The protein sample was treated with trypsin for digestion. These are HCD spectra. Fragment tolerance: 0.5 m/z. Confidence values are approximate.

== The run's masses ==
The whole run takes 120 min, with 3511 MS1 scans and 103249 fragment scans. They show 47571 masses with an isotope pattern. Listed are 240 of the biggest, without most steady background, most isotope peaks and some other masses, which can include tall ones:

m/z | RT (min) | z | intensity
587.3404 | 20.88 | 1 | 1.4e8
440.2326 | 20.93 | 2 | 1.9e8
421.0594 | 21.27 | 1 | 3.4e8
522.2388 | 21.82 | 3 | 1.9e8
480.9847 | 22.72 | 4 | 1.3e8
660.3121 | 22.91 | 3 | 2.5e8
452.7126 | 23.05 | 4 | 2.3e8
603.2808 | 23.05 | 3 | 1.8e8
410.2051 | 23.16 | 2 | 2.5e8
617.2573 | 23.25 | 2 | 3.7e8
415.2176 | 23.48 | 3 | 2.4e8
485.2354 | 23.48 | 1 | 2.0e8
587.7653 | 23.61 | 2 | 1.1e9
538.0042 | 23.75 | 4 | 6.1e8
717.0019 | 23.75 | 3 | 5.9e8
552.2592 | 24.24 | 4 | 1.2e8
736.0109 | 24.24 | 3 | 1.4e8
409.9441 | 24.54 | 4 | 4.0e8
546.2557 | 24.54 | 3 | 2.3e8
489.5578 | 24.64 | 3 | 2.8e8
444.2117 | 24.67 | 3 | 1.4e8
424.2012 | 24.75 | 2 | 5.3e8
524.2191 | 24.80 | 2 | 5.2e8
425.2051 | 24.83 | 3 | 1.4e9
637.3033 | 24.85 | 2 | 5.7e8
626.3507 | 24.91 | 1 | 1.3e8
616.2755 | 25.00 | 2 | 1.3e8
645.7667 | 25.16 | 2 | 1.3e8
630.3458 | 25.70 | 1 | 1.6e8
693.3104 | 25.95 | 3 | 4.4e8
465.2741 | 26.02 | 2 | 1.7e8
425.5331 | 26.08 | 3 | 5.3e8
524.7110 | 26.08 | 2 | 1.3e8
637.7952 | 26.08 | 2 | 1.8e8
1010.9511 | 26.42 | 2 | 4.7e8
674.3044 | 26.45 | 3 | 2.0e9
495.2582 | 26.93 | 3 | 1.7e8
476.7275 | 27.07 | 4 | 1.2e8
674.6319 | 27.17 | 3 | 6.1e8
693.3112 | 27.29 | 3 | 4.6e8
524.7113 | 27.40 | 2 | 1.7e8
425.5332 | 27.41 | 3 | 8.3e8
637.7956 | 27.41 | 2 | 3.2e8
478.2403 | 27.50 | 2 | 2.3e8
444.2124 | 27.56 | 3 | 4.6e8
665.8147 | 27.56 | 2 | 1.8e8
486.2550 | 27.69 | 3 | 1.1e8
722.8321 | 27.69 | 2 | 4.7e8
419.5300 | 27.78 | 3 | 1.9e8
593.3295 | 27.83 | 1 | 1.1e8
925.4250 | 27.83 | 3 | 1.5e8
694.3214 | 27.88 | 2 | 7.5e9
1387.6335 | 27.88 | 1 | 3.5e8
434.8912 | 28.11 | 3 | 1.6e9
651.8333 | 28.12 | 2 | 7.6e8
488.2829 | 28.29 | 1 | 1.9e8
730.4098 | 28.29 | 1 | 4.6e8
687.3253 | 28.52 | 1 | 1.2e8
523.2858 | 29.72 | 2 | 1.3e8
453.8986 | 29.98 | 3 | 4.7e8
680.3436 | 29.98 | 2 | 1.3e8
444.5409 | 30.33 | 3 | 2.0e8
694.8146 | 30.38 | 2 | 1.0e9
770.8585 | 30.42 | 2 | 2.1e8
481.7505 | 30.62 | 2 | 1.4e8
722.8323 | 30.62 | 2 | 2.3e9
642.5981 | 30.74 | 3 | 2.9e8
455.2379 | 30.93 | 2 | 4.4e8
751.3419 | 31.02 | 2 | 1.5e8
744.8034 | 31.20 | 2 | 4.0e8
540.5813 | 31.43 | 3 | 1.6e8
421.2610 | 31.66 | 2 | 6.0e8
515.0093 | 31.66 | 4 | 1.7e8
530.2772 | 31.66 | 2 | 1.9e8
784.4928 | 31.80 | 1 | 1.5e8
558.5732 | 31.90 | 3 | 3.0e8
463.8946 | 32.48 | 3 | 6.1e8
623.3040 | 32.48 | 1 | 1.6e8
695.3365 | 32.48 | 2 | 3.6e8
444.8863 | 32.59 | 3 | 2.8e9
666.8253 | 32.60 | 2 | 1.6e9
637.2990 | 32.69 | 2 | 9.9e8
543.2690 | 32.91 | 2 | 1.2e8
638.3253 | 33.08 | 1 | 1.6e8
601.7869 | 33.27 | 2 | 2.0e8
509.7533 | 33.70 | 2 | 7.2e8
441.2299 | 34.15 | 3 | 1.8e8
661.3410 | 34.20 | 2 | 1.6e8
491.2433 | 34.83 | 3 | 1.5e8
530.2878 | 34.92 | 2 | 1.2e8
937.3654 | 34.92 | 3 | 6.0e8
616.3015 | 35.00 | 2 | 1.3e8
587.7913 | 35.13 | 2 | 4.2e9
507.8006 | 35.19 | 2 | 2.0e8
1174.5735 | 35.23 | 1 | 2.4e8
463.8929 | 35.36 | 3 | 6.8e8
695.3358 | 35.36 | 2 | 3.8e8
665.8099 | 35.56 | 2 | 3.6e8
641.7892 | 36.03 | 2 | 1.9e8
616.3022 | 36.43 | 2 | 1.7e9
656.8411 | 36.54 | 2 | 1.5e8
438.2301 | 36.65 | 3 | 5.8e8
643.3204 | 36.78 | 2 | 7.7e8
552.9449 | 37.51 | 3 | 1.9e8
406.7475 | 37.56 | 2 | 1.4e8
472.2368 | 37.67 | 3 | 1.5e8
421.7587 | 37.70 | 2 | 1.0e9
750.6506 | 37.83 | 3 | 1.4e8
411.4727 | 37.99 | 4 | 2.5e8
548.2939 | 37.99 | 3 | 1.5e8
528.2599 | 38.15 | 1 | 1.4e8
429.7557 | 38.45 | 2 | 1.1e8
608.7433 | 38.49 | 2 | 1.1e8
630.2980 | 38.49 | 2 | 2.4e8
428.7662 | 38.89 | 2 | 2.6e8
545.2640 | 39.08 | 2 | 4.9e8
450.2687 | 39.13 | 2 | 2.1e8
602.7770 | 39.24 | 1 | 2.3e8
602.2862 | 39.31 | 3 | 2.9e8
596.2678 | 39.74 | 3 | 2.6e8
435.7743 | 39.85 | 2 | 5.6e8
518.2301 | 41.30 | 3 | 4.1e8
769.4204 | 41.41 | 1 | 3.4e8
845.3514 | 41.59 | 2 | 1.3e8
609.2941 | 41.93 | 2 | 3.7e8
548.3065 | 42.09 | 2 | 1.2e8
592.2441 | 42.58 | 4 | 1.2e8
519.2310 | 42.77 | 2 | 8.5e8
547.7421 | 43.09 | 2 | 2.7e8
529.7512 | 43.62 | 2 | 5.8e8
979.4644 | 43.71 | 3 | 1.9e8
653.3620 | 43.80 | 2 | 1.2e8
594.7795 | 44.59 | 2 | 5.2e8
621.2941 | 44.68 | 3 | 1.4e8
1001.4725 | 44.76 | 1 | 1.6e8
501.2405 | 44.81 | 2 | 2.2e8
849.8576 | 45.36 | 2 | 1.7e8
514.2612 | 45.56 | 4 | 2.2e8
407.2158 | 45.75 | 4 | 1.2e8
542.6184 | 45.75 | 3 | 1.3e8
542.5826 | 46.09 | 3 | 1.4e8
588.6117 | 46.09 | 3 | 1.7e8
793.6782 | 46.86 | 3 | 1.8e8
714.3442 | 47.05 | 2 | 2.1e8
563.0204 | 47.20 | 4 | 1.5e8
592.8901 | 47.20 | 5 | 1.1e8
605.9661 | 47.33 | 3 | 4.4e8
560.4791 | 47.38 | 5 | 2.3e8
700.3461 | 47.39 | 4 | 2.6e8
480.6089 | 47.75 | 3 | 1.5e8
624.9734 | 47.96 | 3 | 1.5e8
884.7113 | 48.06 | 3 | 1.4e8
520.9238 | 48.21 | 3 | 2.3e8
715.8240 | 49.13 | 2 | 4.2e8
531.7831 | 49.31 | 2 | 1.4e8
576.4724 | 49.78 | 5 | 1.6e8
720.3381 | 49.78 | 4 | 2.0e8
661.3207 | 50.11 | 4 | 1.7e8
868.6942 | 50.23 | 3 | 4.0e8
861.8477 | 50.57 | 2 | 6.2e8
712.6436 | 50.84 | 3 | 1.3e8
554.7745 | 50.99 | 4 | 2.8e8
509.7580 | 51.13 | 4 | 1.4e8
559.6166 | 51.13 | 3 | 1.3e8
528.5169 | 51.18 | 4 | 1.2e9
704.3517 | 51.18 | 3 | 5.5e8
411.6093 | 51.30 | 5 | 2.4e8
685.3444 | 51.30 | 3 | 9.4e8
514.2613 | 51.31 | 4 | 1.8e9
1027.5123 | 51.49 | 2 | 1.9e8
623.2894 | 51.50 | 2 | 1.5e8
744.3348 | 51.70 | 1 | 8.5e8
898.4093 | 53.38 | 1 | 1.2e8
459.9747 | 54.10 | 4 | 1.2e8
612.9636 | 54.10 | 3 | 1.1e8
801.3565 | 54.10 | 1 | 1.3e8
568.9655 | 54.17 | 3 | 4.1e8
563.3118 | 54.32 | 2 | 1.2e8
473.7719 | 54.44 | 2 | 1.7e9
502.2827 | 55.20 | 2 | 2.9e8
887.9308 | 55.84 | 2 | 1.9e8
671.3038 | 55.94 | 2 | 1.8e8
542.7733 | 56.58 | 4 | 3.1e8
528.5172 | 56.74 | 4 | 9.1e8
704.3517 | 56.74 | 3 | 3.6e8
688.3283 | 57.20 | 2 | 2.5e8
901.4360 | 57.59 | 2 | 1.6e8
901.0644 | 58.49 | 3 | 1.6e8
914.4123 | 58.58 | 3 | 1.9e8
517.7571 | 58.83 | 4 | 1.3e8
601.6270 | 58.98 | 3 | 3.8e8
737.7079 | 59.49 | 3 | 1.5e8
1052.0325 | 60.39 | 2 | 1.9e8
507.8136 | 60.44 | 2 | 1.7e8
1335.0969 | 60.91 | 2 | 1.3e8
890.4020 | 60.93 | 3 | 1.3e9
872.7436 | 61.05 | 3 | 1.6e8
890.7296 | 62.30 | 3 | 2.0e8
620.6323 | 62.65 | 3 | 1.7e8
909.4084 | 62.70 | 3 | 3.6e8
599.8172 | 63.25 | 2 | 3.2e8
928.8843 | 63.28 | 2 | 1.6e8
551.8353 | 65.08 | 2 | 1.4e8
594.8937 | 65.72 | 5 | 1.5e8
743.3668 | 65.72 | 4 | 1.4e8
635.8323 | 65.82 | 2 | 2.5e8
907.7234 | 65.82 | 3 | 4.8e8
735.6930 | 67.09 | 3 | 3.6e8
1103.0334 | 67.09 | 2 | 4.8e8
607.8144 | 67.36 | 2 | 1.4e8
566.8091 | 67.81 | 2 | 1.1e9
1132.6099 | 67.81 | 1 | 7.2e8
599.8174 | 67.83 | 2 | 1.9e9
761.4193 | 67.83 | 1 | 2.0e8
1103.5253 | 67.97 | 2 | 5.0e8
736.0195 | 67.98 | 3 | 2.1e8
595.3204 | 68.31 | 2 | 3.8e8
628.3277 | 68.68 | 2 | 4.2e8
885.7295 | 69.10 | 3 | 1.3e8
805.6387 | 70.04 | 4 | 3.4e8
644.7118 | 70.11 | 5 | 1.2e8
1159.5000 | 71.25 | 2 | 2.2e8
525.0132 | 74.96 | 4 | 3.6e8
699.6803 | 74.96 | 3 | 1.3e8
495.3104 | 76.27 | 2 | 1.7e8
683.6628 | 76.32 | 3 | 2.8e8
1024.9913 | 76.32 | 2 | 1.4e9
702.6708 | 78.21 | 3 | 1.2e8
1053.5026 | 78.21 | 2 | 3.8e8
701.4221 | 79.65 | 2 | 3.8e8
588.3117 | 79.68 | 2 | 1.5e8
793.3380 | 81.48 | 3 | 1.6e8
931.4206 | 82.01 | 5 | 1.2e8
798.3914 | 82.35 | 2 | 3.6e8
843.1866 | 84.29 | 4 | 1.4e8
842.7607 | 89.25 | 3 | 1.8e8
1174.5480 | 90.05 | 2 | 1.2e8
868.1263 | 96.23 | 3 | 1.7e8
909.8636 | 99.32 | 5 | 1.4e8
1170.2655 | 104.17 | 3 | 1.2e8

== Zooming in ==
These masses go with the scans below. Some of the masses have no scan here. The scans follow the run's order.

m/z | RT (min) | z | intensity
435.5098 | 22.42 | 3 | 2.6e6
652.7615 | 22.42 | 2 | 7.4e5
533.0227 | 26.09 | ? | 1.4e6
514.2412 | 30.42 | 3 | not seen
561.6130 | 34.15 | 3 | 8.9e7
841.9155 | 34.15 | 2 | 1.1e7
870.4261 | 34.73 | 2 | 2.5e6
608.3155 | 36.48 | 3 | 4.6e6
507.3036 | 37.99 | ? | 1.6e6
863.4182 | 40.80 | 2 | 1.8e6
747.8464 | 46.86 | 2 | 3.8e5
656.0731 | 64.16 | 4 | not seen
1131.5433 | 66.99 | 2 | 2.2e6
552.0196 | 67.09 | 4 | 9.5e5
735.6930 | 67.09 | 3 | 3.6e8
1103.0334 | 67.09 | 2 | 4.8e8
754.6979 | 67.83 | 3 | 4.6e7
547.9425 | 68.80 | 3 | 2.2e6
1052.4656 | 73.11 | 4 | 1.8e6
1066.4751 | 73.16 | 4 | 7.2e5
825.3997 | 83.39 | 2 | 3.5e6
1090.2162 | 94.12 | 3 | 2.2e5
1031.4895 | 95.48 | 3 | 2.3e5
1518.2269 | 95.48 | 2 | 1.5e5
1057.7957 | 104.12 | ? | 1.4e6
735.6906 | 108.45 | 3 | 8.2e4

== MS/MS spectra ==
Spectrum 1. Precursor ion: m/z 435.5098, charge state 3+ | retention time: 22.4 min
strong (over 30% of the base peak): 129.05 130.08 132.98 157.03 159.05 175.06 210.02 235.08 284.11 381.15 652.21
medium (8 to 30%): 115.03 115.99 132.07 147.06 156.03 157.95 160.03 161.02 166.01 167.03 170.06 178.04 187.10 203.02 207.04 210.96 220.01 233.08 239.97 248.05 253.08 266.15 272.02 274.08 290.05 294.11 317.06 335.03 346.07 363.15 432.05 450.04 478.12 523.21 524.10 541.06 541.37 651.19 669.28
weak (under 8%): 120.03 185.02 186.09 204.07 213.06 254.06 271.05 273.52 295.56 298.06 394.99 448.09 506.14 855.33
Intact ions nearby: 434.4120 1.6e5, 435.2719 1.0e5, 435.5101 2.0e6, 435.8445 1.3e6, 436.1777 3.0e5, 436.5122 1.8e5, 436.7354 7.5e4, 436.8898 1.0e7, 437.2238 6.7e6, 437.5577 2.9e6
Likeliest peptide: C(cam)SSDWQC(cam)PHK
Reliability: almost certain
Ions assigned:
159.05	W immonium
130.08	y1-NH3
284.11	y2
381.15	y3
132.98	a1
129.05	y1-H2O
147.06	y1
266.15	y2-H2O
248.05	b2
220.01	a2
450.04	b4
432.05	b4-H2O
523.21	y4-H2O
363.15	y3-H2O
541.06	y4
669.28	y5
335.03	b3
317.06	b3-H2O
855.33	y6
271.05	y4(2+)

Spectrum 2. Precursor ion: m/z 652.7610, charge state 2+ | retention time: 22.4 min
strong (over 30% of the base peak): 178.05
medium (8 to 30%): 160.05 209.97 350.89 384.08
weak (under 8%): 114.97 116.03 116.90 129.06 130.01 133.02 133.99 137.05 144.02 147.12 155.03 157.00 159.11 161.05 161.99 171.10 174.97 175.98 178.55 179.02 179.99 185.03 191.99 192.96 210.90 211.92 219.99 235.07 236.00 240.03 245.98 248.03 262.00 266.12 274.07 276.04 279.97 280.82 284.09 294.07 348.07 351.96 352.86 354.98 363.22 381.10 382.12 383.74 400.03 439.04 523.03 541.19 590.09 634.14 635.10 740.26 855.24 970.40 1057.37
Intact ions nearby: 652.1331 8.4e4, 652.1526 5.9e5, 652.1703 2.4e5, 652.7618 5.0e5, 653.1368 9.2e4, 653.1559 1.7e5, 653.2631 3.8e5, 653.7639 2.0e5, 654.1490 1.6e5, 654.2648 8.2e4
Same neutral mass as scan 1, in a different charge state and at about the same time. Shared peaks include that scan's b2, y1, y2 and y3.
Likeliest peptide: C(cam)SSDWQC(cam)PHK
Reliability: highly likely
Ions assigned:
381.10	y3
133.02	a1
219.99	a2
284.09	y2
248.03	b2
159.11	W immonium
147.12	y1
129.06	y1-H2O
266.12	y2-H2O
1057.37	y8
382.12	y3 13C

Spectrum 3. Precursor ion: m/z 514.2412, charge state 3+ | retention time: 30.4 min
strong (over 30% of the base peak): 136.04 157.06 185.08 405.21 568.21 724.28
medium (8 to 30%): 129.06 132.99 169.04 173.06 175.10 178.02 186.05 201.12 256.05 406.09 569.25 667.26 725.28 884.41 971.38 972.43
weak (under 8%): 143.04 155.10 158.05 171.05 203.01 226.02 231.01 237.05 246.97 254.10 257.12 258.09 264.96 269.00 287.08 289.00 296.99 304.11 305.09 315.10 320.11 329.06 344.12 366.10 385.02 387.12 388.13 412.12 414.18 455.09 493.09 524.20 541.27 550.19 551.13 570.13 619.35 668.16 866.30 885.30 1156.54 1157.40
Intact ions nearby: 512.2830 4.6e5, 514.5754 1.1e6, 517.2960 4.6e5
Likeliest peptide: ALAEGQSC(cam)GVYTER
Reliability: almost certain
Ions assigned:
568.21	y4
157.06	a2 or y1-H2O
724.28	y6
405.21	y3
185.08	b2
136.04	Y immonium
175.10	y1
725.28	y6 13C
971.38	y8
569.25	y4 13C
667.26	y5
884.41	y7
256.05	b3
972.43	y8 13C
406.09	y3 13C
388.13	y3-NH3
1156.54	y10
287.08	y2-NH3
304.11	y2
1157.40	y10 13C
866.30	y7-H2O
668.16	y5 13C
387.12	y3-H2O
385.02	b4
414.18	a5
885.30	y7 13C
619.35	b12(2+)
320.11	b7-H2O(2+)

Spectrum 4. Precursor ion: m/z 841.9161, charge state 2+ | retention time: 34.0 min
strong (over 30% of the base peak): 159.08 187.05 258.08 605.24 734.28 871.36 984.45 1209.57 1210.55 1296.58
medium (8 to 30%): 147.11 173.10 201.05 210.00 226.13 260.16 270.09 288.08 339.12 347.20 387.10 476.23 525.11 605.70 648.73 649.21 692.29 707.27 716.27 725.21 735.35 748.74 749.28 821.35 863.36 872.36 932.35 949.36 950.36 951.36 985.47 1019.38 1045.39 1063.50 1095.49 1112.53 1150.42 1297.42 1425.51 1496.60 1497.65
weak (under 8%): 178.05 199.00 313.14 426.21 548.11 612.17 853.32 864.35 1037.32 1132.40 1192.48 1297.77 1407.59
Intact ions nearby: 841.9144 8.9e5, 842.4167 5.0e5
Likeliest peptide: SVAESPQLHEEESLK
Reliability: almost certain
Ions assigned:
1209.57	y10
159.08	a2
187.05	b2
871.36	y7
605.24	y5
1296.58	y11
1210.55	y10 13C
984.45	y8
734.28	y6
258.08	b3
1496.60	y13
147.11	y1
648.73	y11(2+)
872.36	y7 13C
1112.53	y9
476.23	y4
1297.42	y11 13C
387.10	b4
735.35	y6 13C
985.47	y8 13C
1425.51	y12
716.27	y6-H2O
932.35	b9-NH3
347.20	y3
748.74	y13(2+)
1497.65	y13 13C
260.16	y2
949.36	b9
1095.49	y9-NH3
853.32	y7-H2O
1407.59	y12-H2O
1192.48	y10-NH3

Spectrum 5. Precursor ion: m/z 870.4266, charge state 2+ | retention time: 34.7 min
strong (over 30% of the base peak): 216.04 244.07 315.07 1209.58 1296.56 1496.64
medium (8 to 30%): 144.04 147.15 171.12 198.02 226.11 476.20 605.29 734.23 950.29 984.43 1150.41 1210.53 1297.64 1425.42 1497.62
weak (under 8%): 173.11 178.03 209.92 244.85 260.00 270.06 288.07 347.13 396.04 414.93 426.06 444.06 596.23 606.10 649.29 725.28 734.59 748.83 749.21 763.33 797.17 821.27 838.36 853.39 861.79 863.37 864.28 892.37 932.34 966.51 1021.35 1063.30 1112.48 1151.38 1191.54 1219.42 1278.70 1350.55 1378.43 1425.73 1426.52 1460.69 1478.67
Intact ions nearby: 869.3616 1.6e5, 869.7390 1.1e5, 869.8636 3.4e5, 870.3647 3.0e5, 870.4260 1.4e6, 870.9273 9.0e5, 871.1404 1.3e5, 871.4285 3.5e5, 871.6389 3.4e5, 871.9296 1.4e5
Compared with scan 4, the neutral mass is about 57.02 Da heavier. Shared peaks include that scan's y6, y8, y9, y10, y11, y12, y13 and y13(2+). Shifted by that mass: scan 4's b2 to 244.07, b3 to 315.07, b4 to 444.06.
Likeliest peptide: (cam)-SVAESPQLHEEESLK
Reliability: more likely than not
Ions assigned:
216.04	a2
244.07	b2
315.07	b3
1209.58	y10
1296.56	y11
1496.64	y13
1210.53	y10 13C
734.23	y6
605.29	y5
1497.62	y13 13C
1297.64	y11 13C
984.43	y8
226.11	b2-H2O
1425.42	y12
476.20	y4
147.15	y1
966.51	y8-H2O
444.06	b4
1478.67	y13-H2O
260.00	y2
1112.48	y9
606.10	y5 13C
426.06	b4-H2O
1191.54	y10-H2O
853.39	y7-H2O
1278.70	y11-H2O
748.83	y13(2+)
347.13	y3

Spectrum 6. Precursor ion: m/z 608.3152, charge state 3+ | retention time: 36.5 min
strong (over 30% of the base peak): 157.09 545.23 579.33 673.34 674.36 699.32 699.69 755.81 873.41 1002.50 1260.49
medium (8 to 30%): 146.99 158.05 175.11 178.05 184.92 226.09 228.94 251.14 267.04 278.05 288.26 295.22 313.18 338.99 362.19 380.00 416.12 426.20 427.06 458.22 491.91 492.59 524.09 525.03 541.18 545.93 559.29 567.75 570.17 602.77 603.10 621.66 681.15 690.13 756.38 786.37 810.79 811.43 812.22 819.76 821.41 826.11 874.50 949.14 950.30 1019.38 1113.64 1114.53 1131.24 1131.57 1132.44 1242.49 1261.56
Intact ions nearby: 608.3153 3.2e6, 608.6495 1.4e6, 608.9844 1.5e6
Likeliest peptide: SPQLHEEESLKEQLR
Reliability: almost certain
Ions assigned:
699.32	y11(2+)
545.23	y4
673.34	y5
873.41	y7
755.81	y12(2+)
1260.49	y10
1002.50	y8
579.33	y14(3+)
674.36	y5 13C
157.09	a2 or y1-H2O
1261.56	y10 13C
1131.57	y9
416.12	y3
175.11	y1
184.92	b2
313.18	b3
786.37	y6
950.30	b8
821.41	b7
819.76	y13(2+)
1132.44	y9 13C
426.20	b4
288.26	y2
1019.38	b9-H2O
874.50	y7 13C

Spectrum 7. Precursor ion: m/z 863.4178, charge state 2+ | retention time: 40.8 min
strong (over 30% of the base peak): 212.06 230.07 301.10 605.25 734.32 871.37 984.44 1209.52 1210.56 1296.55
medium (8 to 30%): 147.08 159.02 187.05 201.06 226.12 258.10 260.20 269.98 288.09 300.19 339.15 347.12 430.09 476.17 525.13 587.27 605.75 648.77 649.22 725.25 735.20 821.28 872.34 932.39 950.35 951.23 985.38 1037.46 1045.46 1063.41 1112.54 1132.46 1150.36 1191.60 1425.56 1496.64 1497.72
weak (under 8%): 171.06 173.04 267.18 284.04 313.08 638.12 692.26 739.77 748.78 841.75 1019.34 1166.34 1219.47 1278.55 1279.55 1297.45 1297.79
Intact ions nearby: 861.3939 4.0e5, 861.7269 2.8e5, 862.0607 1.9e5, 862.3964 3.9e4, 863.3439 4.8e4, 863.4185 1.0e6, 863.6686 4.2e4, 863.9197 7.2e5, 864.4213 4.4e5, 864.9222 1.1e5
Compared with scan 4, this peptide measures about 43.00 Da heavier. Shared peaks include that scan's y8, y9, y10, y11, y11(2+), y12, y13 and y13(2+). Moved by the same mass: scan 4's b2 to 230.07, b3 to 301.10, b4 to 430.09.
Likeliest peptide: (carb)-SVAESPQLHEEESLK
Reliability: highly likely
Ions assigned:
1209.52	y10
212.06	b2-H2O
871.37	y7
301.10	b3
1296.55	y11
605.25	y5
230.07	b2
734.32	y6
1210.56	y10 13C
984.44	y8
648.77	y11(2+)
605.75	y10(2+)
1425.56	y12
1496.64	y13
147.08	y1
347.12	y3
872.34	y7 13C
476.17	y4
1112.54	y9
430.09	b4
735.20	y6 13C
985.38	y8 13C
725.25	b7-NH3
1497.72	y13 13C
1191.60	y10-H2O
260.20	y2
587.27	y5-H2O
1297.45	y11 13C
748.78	y13(2+)
1278.55	y11-H2O
739.77	y13-H2O(2+)
284.04	b3-NH3

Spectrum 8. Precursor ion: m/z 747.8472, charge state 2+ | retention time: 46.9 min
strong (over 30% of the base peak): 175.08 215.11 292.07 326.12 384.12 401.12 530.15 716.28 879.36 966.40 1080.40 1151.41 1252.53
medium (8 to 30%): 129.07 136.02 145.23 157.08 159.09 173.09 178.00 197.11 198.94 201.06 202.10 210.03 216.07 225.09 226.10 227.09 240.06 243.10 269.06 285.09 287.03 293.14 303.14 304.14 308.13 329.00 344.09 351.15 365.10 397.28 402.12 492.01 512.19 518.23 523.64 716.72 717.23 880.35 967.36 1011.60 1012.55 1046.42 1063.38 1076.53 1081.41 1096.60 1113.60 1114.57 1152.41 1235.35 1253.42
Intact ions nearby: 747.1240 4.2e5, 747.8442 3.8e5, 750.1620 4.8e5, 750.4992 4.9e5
Likeliest peptide: ELTANSYWEPER
Reliability: almost certain
Ions assigned:
401.12	y3
215.11	a2
1080.40	y8
966.40	y7
1252.53	y10
716.28	y5
1151.41	y9
175.08	y1
879.36	y6
326.12	b3-H2O
530.15	y4
384.12	y3-NH3
225.09	b2-H2O
1063.38	y8-NH3
1152.41	y9 13C
159.09	W immonium
967.36	y7 13C
1253.42	y10 13C
1081.41	y8 13C
402.12	y3 13C
243.10	b2
344.09	b3
880.35	y6 13C
157.08	y1-H2O
304.14	y2
136.02	Y immonium
512.19	b5-NH3 or y4-H2O

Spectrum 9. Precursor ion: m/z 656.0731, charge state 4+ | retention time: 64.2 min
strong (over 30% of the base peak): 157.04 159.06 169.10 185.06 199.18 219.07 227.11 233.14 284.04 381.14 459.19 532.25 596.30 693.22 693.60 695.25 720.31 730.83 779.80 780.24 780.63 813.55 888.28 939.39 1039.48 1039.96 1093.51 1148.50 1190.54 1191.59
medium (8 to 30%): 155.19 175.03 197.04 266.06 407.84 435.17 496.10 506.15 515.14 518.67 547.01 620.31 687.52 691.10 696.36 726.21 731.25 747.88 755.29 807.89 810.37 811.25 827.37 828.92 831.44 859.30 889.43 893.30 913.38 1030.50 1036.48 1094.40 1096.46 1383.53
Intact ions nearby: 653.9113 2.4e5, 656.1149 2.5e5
Likeliest peptide: SPVFLYEDH(cam)TGKPGPEDYPLFR
Reliability: about even
Alternatives: SPVFLYED(cam)HTGKPGPEDYPLFR (less likely); SPVFLYEDHTGK(cam)PGPEDYPLFR (less likely); SPVFLYE(cam)DHTGKPGPEDYPLFR (less likely)
The fragments leave the site open.
Ions assigned under the best match:
1190.54	y10
695.25	y5
185.06	b2
1039.48	y17(2+)
157.04	a2 or y1-H2O
780.24	y19(3+)
1191.59	y10 13C
459.19	y12(3+)
693.60	y17(3+)
1093.51	y9
939.39	y7
532.25	y4
284.04	b3
266.06	b3-H2O
810.37	y6
518.67	y8(2+)
175.03	y1
731.25	y18(3+)
1036.48	y8
1030.50	y17-H2O(2+)
696.36	y5 13C
893.30	y15(2+)
1094.40	y9 13C
1096.46	y18(2+)
827.37	y14-NH3(2+) or y14-H2O(2+)
435.17	y3

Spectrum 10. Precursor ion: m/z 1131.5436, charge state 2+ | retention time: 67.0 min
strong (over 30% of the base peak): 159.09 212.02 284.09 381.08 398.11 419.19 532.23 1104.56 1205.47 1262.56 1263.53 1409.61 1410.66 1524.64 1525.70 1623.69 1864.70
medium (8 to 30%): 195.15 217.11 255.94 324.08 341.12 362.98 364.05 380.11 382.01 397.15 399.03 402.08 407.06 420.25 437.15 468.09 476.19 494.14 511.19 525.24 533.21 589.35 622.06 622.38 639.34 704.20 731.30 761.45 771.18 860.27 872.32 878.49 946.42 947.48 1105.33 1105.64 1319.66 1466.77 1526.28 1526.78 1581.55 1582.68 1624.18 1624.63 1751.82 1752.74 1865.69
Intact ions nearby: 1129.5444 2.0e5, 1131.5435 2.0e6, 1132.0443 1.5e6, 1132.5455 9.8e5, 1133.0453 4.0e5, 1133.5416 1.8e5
Likeliest peptide: NPE(cam)LQVDFGTGTGQGGDIPFR
Reliability: highly likely
Ions assigned:
1262.56	y13
532.23	y4
1409.61	y14
1524.64	y15
419.19	y3
398.11	b3
1410.66	y14 13C
381.08	b3-NH3
1525.70	y15 13C
1623.69	y16
1104.56	y11
1263.53	y13 13C
212.02	b2
1864.70	y18
1205.47	y12
402.08	y3-NH3
1751.82	y17
946.42	y9
380.11	b3-H2O
761.45	y7
511.19	b4
1752.74	y17 13C
399.03	b3 13C
704.20	y6
639.34	b5
1865.69	y18 13C
494.14	b4-NH3
382.01	b3-NH3 13C
947.48	y9 13C
195.15	b2-NH3
533.21	y4 13C
872.32	y8-NH3
420.25	y3 13C

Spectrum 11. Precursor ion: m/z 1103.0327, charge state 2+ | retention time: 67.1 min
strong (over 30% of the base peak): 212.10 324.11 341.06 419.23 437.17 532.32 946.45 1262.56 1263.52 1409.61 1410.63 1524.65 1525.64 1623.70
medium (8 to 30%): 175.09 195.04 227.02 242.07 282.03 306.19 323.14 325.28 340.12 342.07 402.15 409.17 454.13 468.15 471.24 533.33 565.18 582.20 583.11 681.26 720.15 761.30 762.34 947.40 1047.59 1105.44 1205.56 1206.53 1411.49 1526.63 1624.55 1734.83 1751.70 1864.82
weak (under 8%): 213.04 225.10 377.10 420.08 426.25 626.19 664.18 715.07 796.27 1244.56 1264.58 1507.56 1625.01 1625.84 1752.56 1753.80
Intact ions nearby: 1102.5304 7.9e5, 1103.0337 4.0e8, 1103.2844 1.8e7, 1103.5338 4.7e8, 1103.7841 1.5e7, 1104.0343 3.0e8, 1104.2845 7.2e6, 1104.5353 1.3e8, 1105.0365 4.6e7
Against scan 10, this peptide measures about 57.02 Da lighter. Recurring here: scan 10's y9, y12, y13, y14, y15, y16, y17 and y18. Moved by the same mass: that scan's b3 to 341.06, b4 to 454.13, b5 to 582.20, y11 to 1047.59 (y10 here).
Likeliest peptide: NPELQVDFGTGTGQGGDIPFR
Reliability: almost certain
Ions assigned:
532.32	y4
341.06	b3
1524.65	y15
1409.61	y14
1262.56	y13
419.23	y3
324.11	b3-NH3
212.10	b2
1525.64	y15 13C
1623.70	y16
1410.63	y14 13C
1263.52	y13 13C
946.45	y9
437.17	b4-NH3
1751.70	y17
195.04	b2-NH3
454.13	b4
1205.56	y12
582.20	b5
533.33	y4 13C
402.15	y3-NH3
761.30	y7
1864.82	y18
323.14	b3-H2O
947.40	y9 13C
565.18	b5-NH3
1206.53	y12 13C
1734.83	y17-NH3
175.09	y1
583.11	b5 13C
1047.59	y10
681.26	b6
1624.55	y16 13C
1507.56	y15-NH3
796.27	b7
420.08	y3 13C
426.25	a4
664.18	b6-NH3
1752.56	y17 13C
1244.56	y13-H2O

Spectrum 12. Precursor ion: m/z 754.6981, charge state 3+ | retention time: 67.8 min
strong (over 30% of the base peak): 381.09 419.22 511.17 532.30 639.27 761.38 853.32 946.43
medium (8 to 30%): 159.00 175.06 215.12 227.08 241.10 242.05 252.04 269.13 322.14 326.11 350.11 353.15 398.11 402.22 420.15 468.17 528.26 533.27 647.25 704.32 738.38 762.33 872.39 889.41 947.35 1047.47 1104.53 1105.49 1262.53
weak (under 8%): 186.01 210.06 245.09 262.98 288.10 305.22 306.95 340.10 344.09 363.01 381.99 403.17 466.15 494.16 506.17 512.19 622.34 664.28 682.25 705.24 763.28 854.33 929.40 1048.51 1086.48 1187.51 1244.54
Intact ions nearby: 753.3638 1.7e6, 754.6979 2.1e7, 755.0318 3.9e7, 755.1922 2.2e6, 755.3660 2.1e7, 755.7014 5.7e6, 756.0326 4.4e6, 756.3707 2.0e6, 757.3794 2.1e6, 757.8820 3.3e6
The same neutral mass as scan 10, at another charge. A modification may sit on another residue here, which would move the fragments between the two sites. The peaks in common include scan 10's b5, y3, y4, y6, y7, y9, y11 and y13.
Likeliest peptide: (cam)-NPELQVDFGTGTGQGGDIPFR
Reliability: more likely than not
Ions assigned:
761.38	y7
532.30	y4
419.22	y3
946.43	y9
381.09	b3-NH3 or y7(2+)
639.27	b5
853.32	b7
511.17	b4
402.22	y3-NH3
398.11	b3
175.06	y1
762.33	y7 13C
269.13	b2
252.04	b2-NH3
1047.47	y10
704.32	y6
533.27	y4 13C
738.38	b6
947.35	y9 13C
1104.53	y11
889.41	y8
420.15	y3 13C
872.39	y8-NH3
1105.49	y11 13C
647.25	y5
241.10	a2
322.14	y2
1262.53	y13
622.34	b5-NH3
494.16	b4-NH3
403.17	y3-NH3 13C
929.40	y9-NH3
1048.51	y10 13C
854.33	b7 13C
210.06	y3(2+)
305.22	y2-NH3
1244.54	y13-H2O
1086.48	y11-H2O
512.19	b4 13C

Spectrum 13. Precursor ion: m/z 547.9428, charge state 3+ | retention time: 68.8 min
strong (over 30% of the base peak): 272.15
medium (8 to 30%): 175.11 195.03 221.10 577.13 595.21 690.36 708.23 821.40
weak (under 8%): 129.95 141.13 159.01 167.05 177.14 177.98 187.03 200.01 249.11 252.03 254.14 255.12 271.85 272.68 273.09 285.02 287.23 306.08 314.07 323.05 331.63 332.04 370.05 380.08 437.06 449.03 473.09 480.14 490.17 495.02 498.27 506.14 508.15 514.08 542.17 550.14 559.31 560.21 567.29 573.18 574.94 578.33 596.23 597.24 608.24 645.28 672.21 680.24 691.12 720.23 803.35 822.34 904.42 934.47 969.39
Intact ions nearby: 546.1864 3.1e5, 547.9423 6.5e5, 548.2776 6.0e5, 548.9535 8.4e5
Likeliest peptide: GHGAGGASILTFWDPR
Reliability: almost certain
Ions assigned:
272.15	y2
595.21	b8
577.13	b8-H2O
821.40	b10 or y6
708.23	b9
175.11	y1
690.36	b9-H2O
195.03	b2
720.23	y5
508.15	b7
159.01	W immonium
596.23	b8 13C
437.06	b6
480.14	a7
573.18	y4
934.47	y7
323.05	b4
904.42	b11-H2O
578.33	b8-H2O 13C
380.08	b5
254.14	y2-H2O
490.17	b7-H2O
252.03	b3

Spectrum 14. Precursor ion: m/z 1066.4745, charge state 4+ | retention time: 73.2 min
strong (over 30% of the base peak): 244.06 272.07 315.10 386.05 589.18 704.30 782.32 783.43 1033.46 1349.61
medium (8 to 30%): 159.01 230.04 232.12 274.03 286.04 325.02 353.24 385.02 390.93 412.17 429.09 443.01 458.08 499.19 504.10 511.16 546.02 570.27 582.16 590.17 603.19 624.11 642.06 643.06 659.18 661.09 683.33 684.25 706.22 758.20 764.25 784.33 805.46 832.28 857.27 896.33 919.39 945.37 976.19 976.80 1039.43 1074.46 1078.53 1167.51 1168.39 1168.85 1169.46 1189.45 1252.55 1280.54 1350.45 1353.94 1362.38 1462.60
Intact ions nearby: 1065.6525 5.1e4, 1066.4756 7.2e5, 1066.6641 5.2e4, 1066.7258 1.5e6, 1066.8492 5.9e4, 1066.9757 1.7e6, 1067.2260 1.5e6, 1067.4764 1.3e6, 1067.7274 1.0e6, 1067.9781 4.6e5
Likeliest peptide: (cam)-DVWKPVPC(cam)QIC(cam)VC(cam)DNGNVLC(cam)DDVIC(cam)DELKDC(cam)PNAK
Reliability: more likely than not
Alternatives: D(cam)VWKPVPC(cam)QIC(cam)VC(cam)DNGNVLC(cam)DDVIC(cam)DELKDC(cam)PNAK (less likely)
The fragments leave the site open.
Ions assigned under the best match:
244.06	a2
272.07	b2
782.32	b6
589.18	y5
704.30	y6
1349.61	y11
783.43	b6 13C
315.10	y3-NH3
458.08	b3
832.28	y7
1462.60	y12
1168.39	y20(2+)
1074.46	y9
1039.43	b8
429.09	y4
896.33	y15(2+)
1350.45	y11 13C
159.01	W immonium
1167.51	b9
1280.54	b10
945.37	y8
1189.45	y10
764.25	b6-H2O
590.17	y5 13C
412.17	y4-NH3
1362.38	y23(2+)
683.33	b5
1252.55	a10

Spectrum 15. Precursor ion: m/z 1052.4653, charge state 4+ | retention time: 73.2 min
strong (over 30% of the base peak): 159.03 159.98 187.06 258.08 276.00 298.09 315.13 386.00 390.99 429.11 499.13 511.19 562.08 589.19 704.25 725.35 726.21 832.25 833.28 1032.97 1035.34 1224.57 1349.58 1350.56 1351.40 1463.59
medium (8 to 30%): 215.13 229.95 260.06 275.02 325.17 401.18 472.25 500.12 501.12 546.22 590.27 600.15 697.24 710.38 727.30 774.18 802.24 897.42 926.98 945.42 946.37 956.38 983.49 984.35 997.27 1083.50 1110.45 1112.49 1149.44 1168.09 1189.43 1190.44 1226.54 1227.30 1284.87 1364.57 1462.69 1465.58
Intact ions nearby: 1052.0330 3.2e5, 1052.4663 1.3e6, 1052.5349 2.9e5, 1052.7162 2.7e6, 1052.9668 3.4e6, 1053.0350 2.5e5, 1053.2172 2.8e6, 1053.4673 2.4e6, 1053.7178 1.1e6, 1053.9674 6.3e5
Likeliest peptide: DVWKPVPC(cam)QIC(cam)VC(cam)DN(deam)GNVLC(cam)DDVIC(cam)DELKDC(cam)PNAK
Reliability: about even
Alternatives: DVWKPVPC(cam)QIC(cam)VC(cam)DNGN(deam)VLC(cam)DDVIC(cam)DELKDC(cam)PNAK (less likely)
The fragments leave the site open.
Ions assigned under the best match:
725.35	b6
159.03	W immonium
315.13	y3-NH3
726.21	b6 13C
704.25	y6
429.11	y4
187.06	a2
511.19	b4-H2O
1349.58	y11
589.19	y5
1032.97	y17(2+)
1350.56	y11 13C
832.25	y7
1462.69	y12
1465.58	b12-NH3
215.13	b2 or y4(2+)
945.42	y8
1110.45	b9
1189.43	y10
1168.09	y20(2+)
401.18	b3
1190.44	y10 13C

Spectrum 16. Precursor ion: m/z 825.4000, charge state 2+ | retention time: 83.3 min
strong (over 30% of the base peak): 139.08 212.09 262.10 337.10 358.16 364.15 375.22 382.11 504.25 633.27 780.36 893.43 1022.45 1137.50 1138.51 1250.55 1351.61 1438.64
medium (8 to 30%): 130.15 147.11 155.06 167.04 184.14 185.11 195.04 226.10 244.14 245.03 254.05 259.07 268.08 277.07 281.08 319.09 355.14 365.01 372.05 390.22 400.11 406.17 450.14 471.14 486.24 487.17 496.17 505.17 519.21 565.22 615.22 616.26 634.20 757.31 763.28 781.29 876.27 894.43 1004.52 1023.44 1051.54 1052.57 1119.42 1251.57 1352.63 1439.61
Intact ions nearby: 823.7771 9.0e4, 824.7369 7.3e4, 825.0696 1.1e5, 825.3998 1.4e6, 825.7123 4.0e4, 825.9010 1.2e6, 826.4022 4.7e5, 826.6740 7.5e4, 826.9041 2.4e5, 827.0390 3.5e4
Likeliest peptide: (cam)-GPSTLDELFEELDK
Reliability: about even
Ions assigned:
1137.50	y9
780.36	y6
262.10	y2
382.11	b4-H2O
504.25	y4
212.09	b2
1250.55	y10
633.27	y5
375.22	y3
1438.64	y12
1138.51	y9 13C
1022.45	y8
893.43	y7
1351.61	y11
358.16	y3-NH3
184.14	a2
147.11	y1
1251.57	y10 13C
486.24	y4-H2O
195.04	b2-NH3
245.03	y2-NH3
1439.61	y12 13C
505.17	y4 13C
1023.44	y8 13C
1352.63	y11 13C
615.22	y5-H2O
894.43	y7 13C
763.28	y6-NH3
281.08	b3-H2O
757.31	b7
244.14	y2-H2O
496.17	b5-NH3
400.11	b4
781.29	y6 13C

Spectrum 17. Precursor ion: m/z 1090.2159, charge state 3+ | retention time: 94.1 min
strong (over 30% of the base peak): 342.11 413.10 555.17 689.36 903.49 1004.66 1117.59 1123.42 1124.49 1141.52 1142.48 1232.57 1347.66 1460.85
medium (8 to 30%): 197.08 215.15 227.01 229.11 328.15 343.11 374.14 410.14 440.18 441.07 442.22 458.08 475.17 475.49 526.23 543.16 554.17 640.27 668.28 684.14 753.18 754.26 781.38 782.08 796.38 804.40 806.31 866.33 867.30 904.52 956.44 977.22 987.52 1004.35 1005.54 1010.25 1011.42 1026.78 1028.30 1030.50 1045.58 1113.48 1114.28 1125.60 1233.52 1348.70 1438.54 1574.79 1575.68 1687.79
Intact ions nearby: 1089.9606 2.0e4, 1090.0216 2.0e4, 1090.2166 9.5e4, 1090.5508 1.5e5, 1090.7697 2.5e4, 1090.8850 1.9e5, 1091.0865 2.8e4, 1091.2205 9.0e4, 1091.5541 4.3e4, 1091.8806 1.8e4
Likeliest peptide: KEPVENDESIPEDVLNLDDLTVDTLTNLK
Reliability: almost certain
Ions assigned:
1141.52	b10
1347.66	y12
1142.48	b10 13C
1460.85	y13
903.49	y8
1123.42	b10-H2O
1117.59	y10
1004.66	y9
1232.57	y11
689.36	y6
804.40	y7
904.52	y8 13C
1113.48	a10
1348.70	y12 13C
1028.30	b9
1005.54	y9 13C
1011.42	b9-NH3
1574.79	y14
1687.79	y15
475.17	y4
374.14	y3
1575.68	y14 13C
1233.52	y11 13C
987.52	y9-NH3

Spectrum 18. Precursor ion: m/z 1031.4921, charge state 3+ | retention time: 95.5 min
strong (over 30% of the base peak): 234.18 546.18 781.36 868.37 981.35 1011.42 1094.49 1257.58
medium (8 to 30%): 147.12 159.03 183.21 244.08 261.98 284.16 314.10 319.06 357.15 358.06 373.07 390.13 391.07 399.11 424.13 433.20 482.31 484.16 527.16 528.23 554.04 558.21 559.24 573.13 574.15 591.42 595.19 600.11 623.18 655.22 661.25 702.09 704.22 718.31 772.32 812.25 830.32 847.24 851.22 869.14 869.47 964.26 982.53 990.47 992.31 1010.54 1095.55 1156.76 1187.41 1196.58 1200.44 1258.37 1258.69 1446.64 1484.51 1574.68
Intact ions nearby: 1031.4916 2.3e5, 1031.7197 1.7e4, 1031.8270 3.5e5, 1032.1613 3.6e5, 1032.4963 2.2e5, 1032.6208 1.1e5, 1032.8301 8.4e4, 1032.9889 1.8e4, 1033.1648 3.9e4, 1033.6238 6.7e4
Likeliest peptide: (cam)-GFGNIDGEYWLGLENIYLLSNQDNYK
Reliability: more likely than not
Ions assigned:
868.37	y7
981.35	y8
1257.58	y10
1094.49	y9
546.18	b5
234.18	a2
781.36	y6
159.03	W immonium
982.53	y8 13C
1010.54	b9
244.08	b2-H2O
830.32	b8-NH3
661.25	b6
433.20	b4
992.31	b9-H2O
1095.55	y9 13C
147.12	y1
847.24	b8
424.13	y3
1156.76	b20(2+)
261.98	b2
718.31	b7
319.06	b3
1196.58	b10

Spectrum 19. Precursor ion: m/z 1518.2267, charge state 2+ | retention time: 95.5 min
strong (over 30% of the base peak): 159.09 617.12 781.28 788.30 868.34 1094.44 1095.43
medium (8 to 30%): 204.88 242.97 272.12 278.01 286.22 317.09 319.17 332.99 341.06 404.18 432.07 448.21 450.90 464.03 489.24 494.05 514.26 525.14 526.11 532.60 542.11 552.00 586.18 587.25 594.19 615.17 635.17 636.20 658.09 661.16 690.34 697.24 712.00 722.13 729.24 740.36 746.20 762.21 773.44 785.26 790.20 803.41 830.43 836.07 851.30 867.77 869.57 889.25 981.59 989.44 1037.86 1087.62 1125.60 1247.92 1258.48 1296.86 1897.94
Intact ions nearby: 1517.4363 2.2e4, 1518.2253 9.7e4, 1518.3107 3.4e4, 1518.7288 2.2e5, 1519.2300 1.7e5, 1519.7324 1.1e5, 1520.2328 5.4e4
Likeliest peptide: GFGNIDGEYWLGLENIYLLSNQDNYK
Reliability: more likely than not
Ions assigned:
868.34	y7
781.28	y6
159.09	W immonium
1094.44	y9
204.88	b2
661.16	b7
790.20	b8
981.59	y8
851.30	y7-NH3
489.24	b5
587.25	b6-NH3
762.21	a8
586.18	b6-H2O

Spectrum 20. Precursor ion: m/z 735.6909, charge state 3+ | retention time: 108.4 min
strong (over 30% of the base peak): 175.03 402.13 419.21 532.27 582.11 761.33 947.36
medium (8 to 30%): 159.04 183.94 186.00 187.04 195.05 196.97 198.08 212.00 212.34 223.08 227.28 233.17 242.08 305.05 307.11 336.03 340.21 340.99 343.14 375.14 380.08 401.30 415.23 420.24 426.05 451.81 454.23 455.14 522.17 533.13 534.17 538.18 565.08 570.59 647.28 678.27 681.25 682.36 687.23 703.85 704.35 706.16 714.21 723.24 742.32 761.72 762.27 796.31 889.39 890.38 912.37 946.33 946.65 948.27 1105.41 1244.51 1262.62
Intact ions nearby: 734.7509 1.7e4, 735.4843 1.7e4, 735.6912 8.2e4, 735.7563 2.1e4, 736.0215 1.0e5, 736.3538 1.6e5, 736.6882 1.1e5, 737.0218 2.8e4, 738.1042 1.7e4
The same neutral mass as scan 11, at another charge, but 41 min later. Shared peaks include scan 11's b6, b7, y1, y3, y4, y7, y9 and y13.
Likeliest peptide: NPELQVDFGTGTGQGGDIPFR
Reliability: almost certain
Ions assigned:
419.21	y3
532.27	y4
761.33	y7
402.13	y3-NH3
582.11	b5
175.03	y1
340.99	b3
212.00	b2
704.35	y6
889.39	y8
796.31	b7
742.32	b15-H2O(2+)
305.05	y2-NH3
420.24	y3 13C
454.23	b4
533.13	y4 13C
647.28	y5
1262.62	y13
946.33	y9
195.05	b2-NH3
1244.51	y13-H2O
890.38	y8 13C
681.25	b6
723.24	b14(2+)

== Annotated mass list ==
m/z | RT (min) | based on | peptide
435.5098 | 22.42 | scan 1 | C(cam)SSDWQC(cam)PHK
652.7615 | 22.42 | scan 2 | C(cam)SSDWQC(cam)PHK
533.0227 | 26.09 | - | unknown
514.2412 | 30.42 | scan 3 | ALAEGQSC(cam)GVYTER
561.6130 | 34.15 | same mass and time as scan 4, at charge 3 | SVAESPQLHEEESLK
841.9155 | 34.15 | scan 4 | SVAESPQLHEEESLK
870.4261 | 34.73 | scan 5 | (cam)-SVAESPQLHEEESLK (uncertain)
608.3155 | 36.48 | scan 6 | SPQLHEEESLKEQLR
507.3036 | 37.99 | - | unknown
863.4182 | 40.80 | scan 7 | (carb)-SVAESPQLHEEESLK
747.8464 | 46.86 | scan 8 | ELTANSYWEPER
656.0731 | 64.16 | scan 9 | SPVFLYEDH(cam)TGKPGPEDYPLFR (only a guess)
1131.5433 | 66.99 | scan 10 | NPE(cam)LQVDFGTGTGQGGDIPFR
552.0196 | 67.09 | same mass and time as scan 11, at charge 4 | NPELQVDFGTGTGQGGDIPFR
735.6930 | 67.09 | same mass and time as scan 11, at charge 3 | NPELQVDFGTGTGQGGDIPFR
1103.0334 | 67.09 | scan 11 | NPELQVDFGTGTGQGGDIPFR
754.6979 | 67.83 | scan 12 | (cam)-NPELQVDFGTGTGQGGDIPFR (uncertain)
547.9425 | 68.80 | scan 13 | GHGAGGASILTFWDPR
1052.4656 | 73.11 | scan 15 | DVWKPVPC(cam)QIC(cam)VC(cam)DN(deam)GNVLC(cam)DDVIC(cam)DELKDC(cam)PNAK (uncertain)
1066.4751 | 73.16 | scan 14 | (cam)-DVWKPVPC(cam)QIC(cam)VC(cam)DNGNVLC(cam)DDVIC(cam)DELKDC(cam)PNAK (uncertain)
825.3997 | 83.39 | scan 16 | (cam)-GPSTLDELFEELDK (only a guess)
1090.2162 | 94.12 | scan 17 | KEPVENDESIPEDVLNLDDLTVDTLTNLK
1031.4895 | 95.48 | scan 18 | (cam)-GFGNIDGEYWLGLENIYLLSNQDNYK (uncertain)
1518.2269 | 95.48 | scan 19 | GFGNIDGEYWLGLENIYLLSNQDNYK (uncertain)
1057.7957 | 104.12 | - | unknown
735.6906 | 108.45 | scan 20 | NPELQVDFGTGTGQGGDIPFR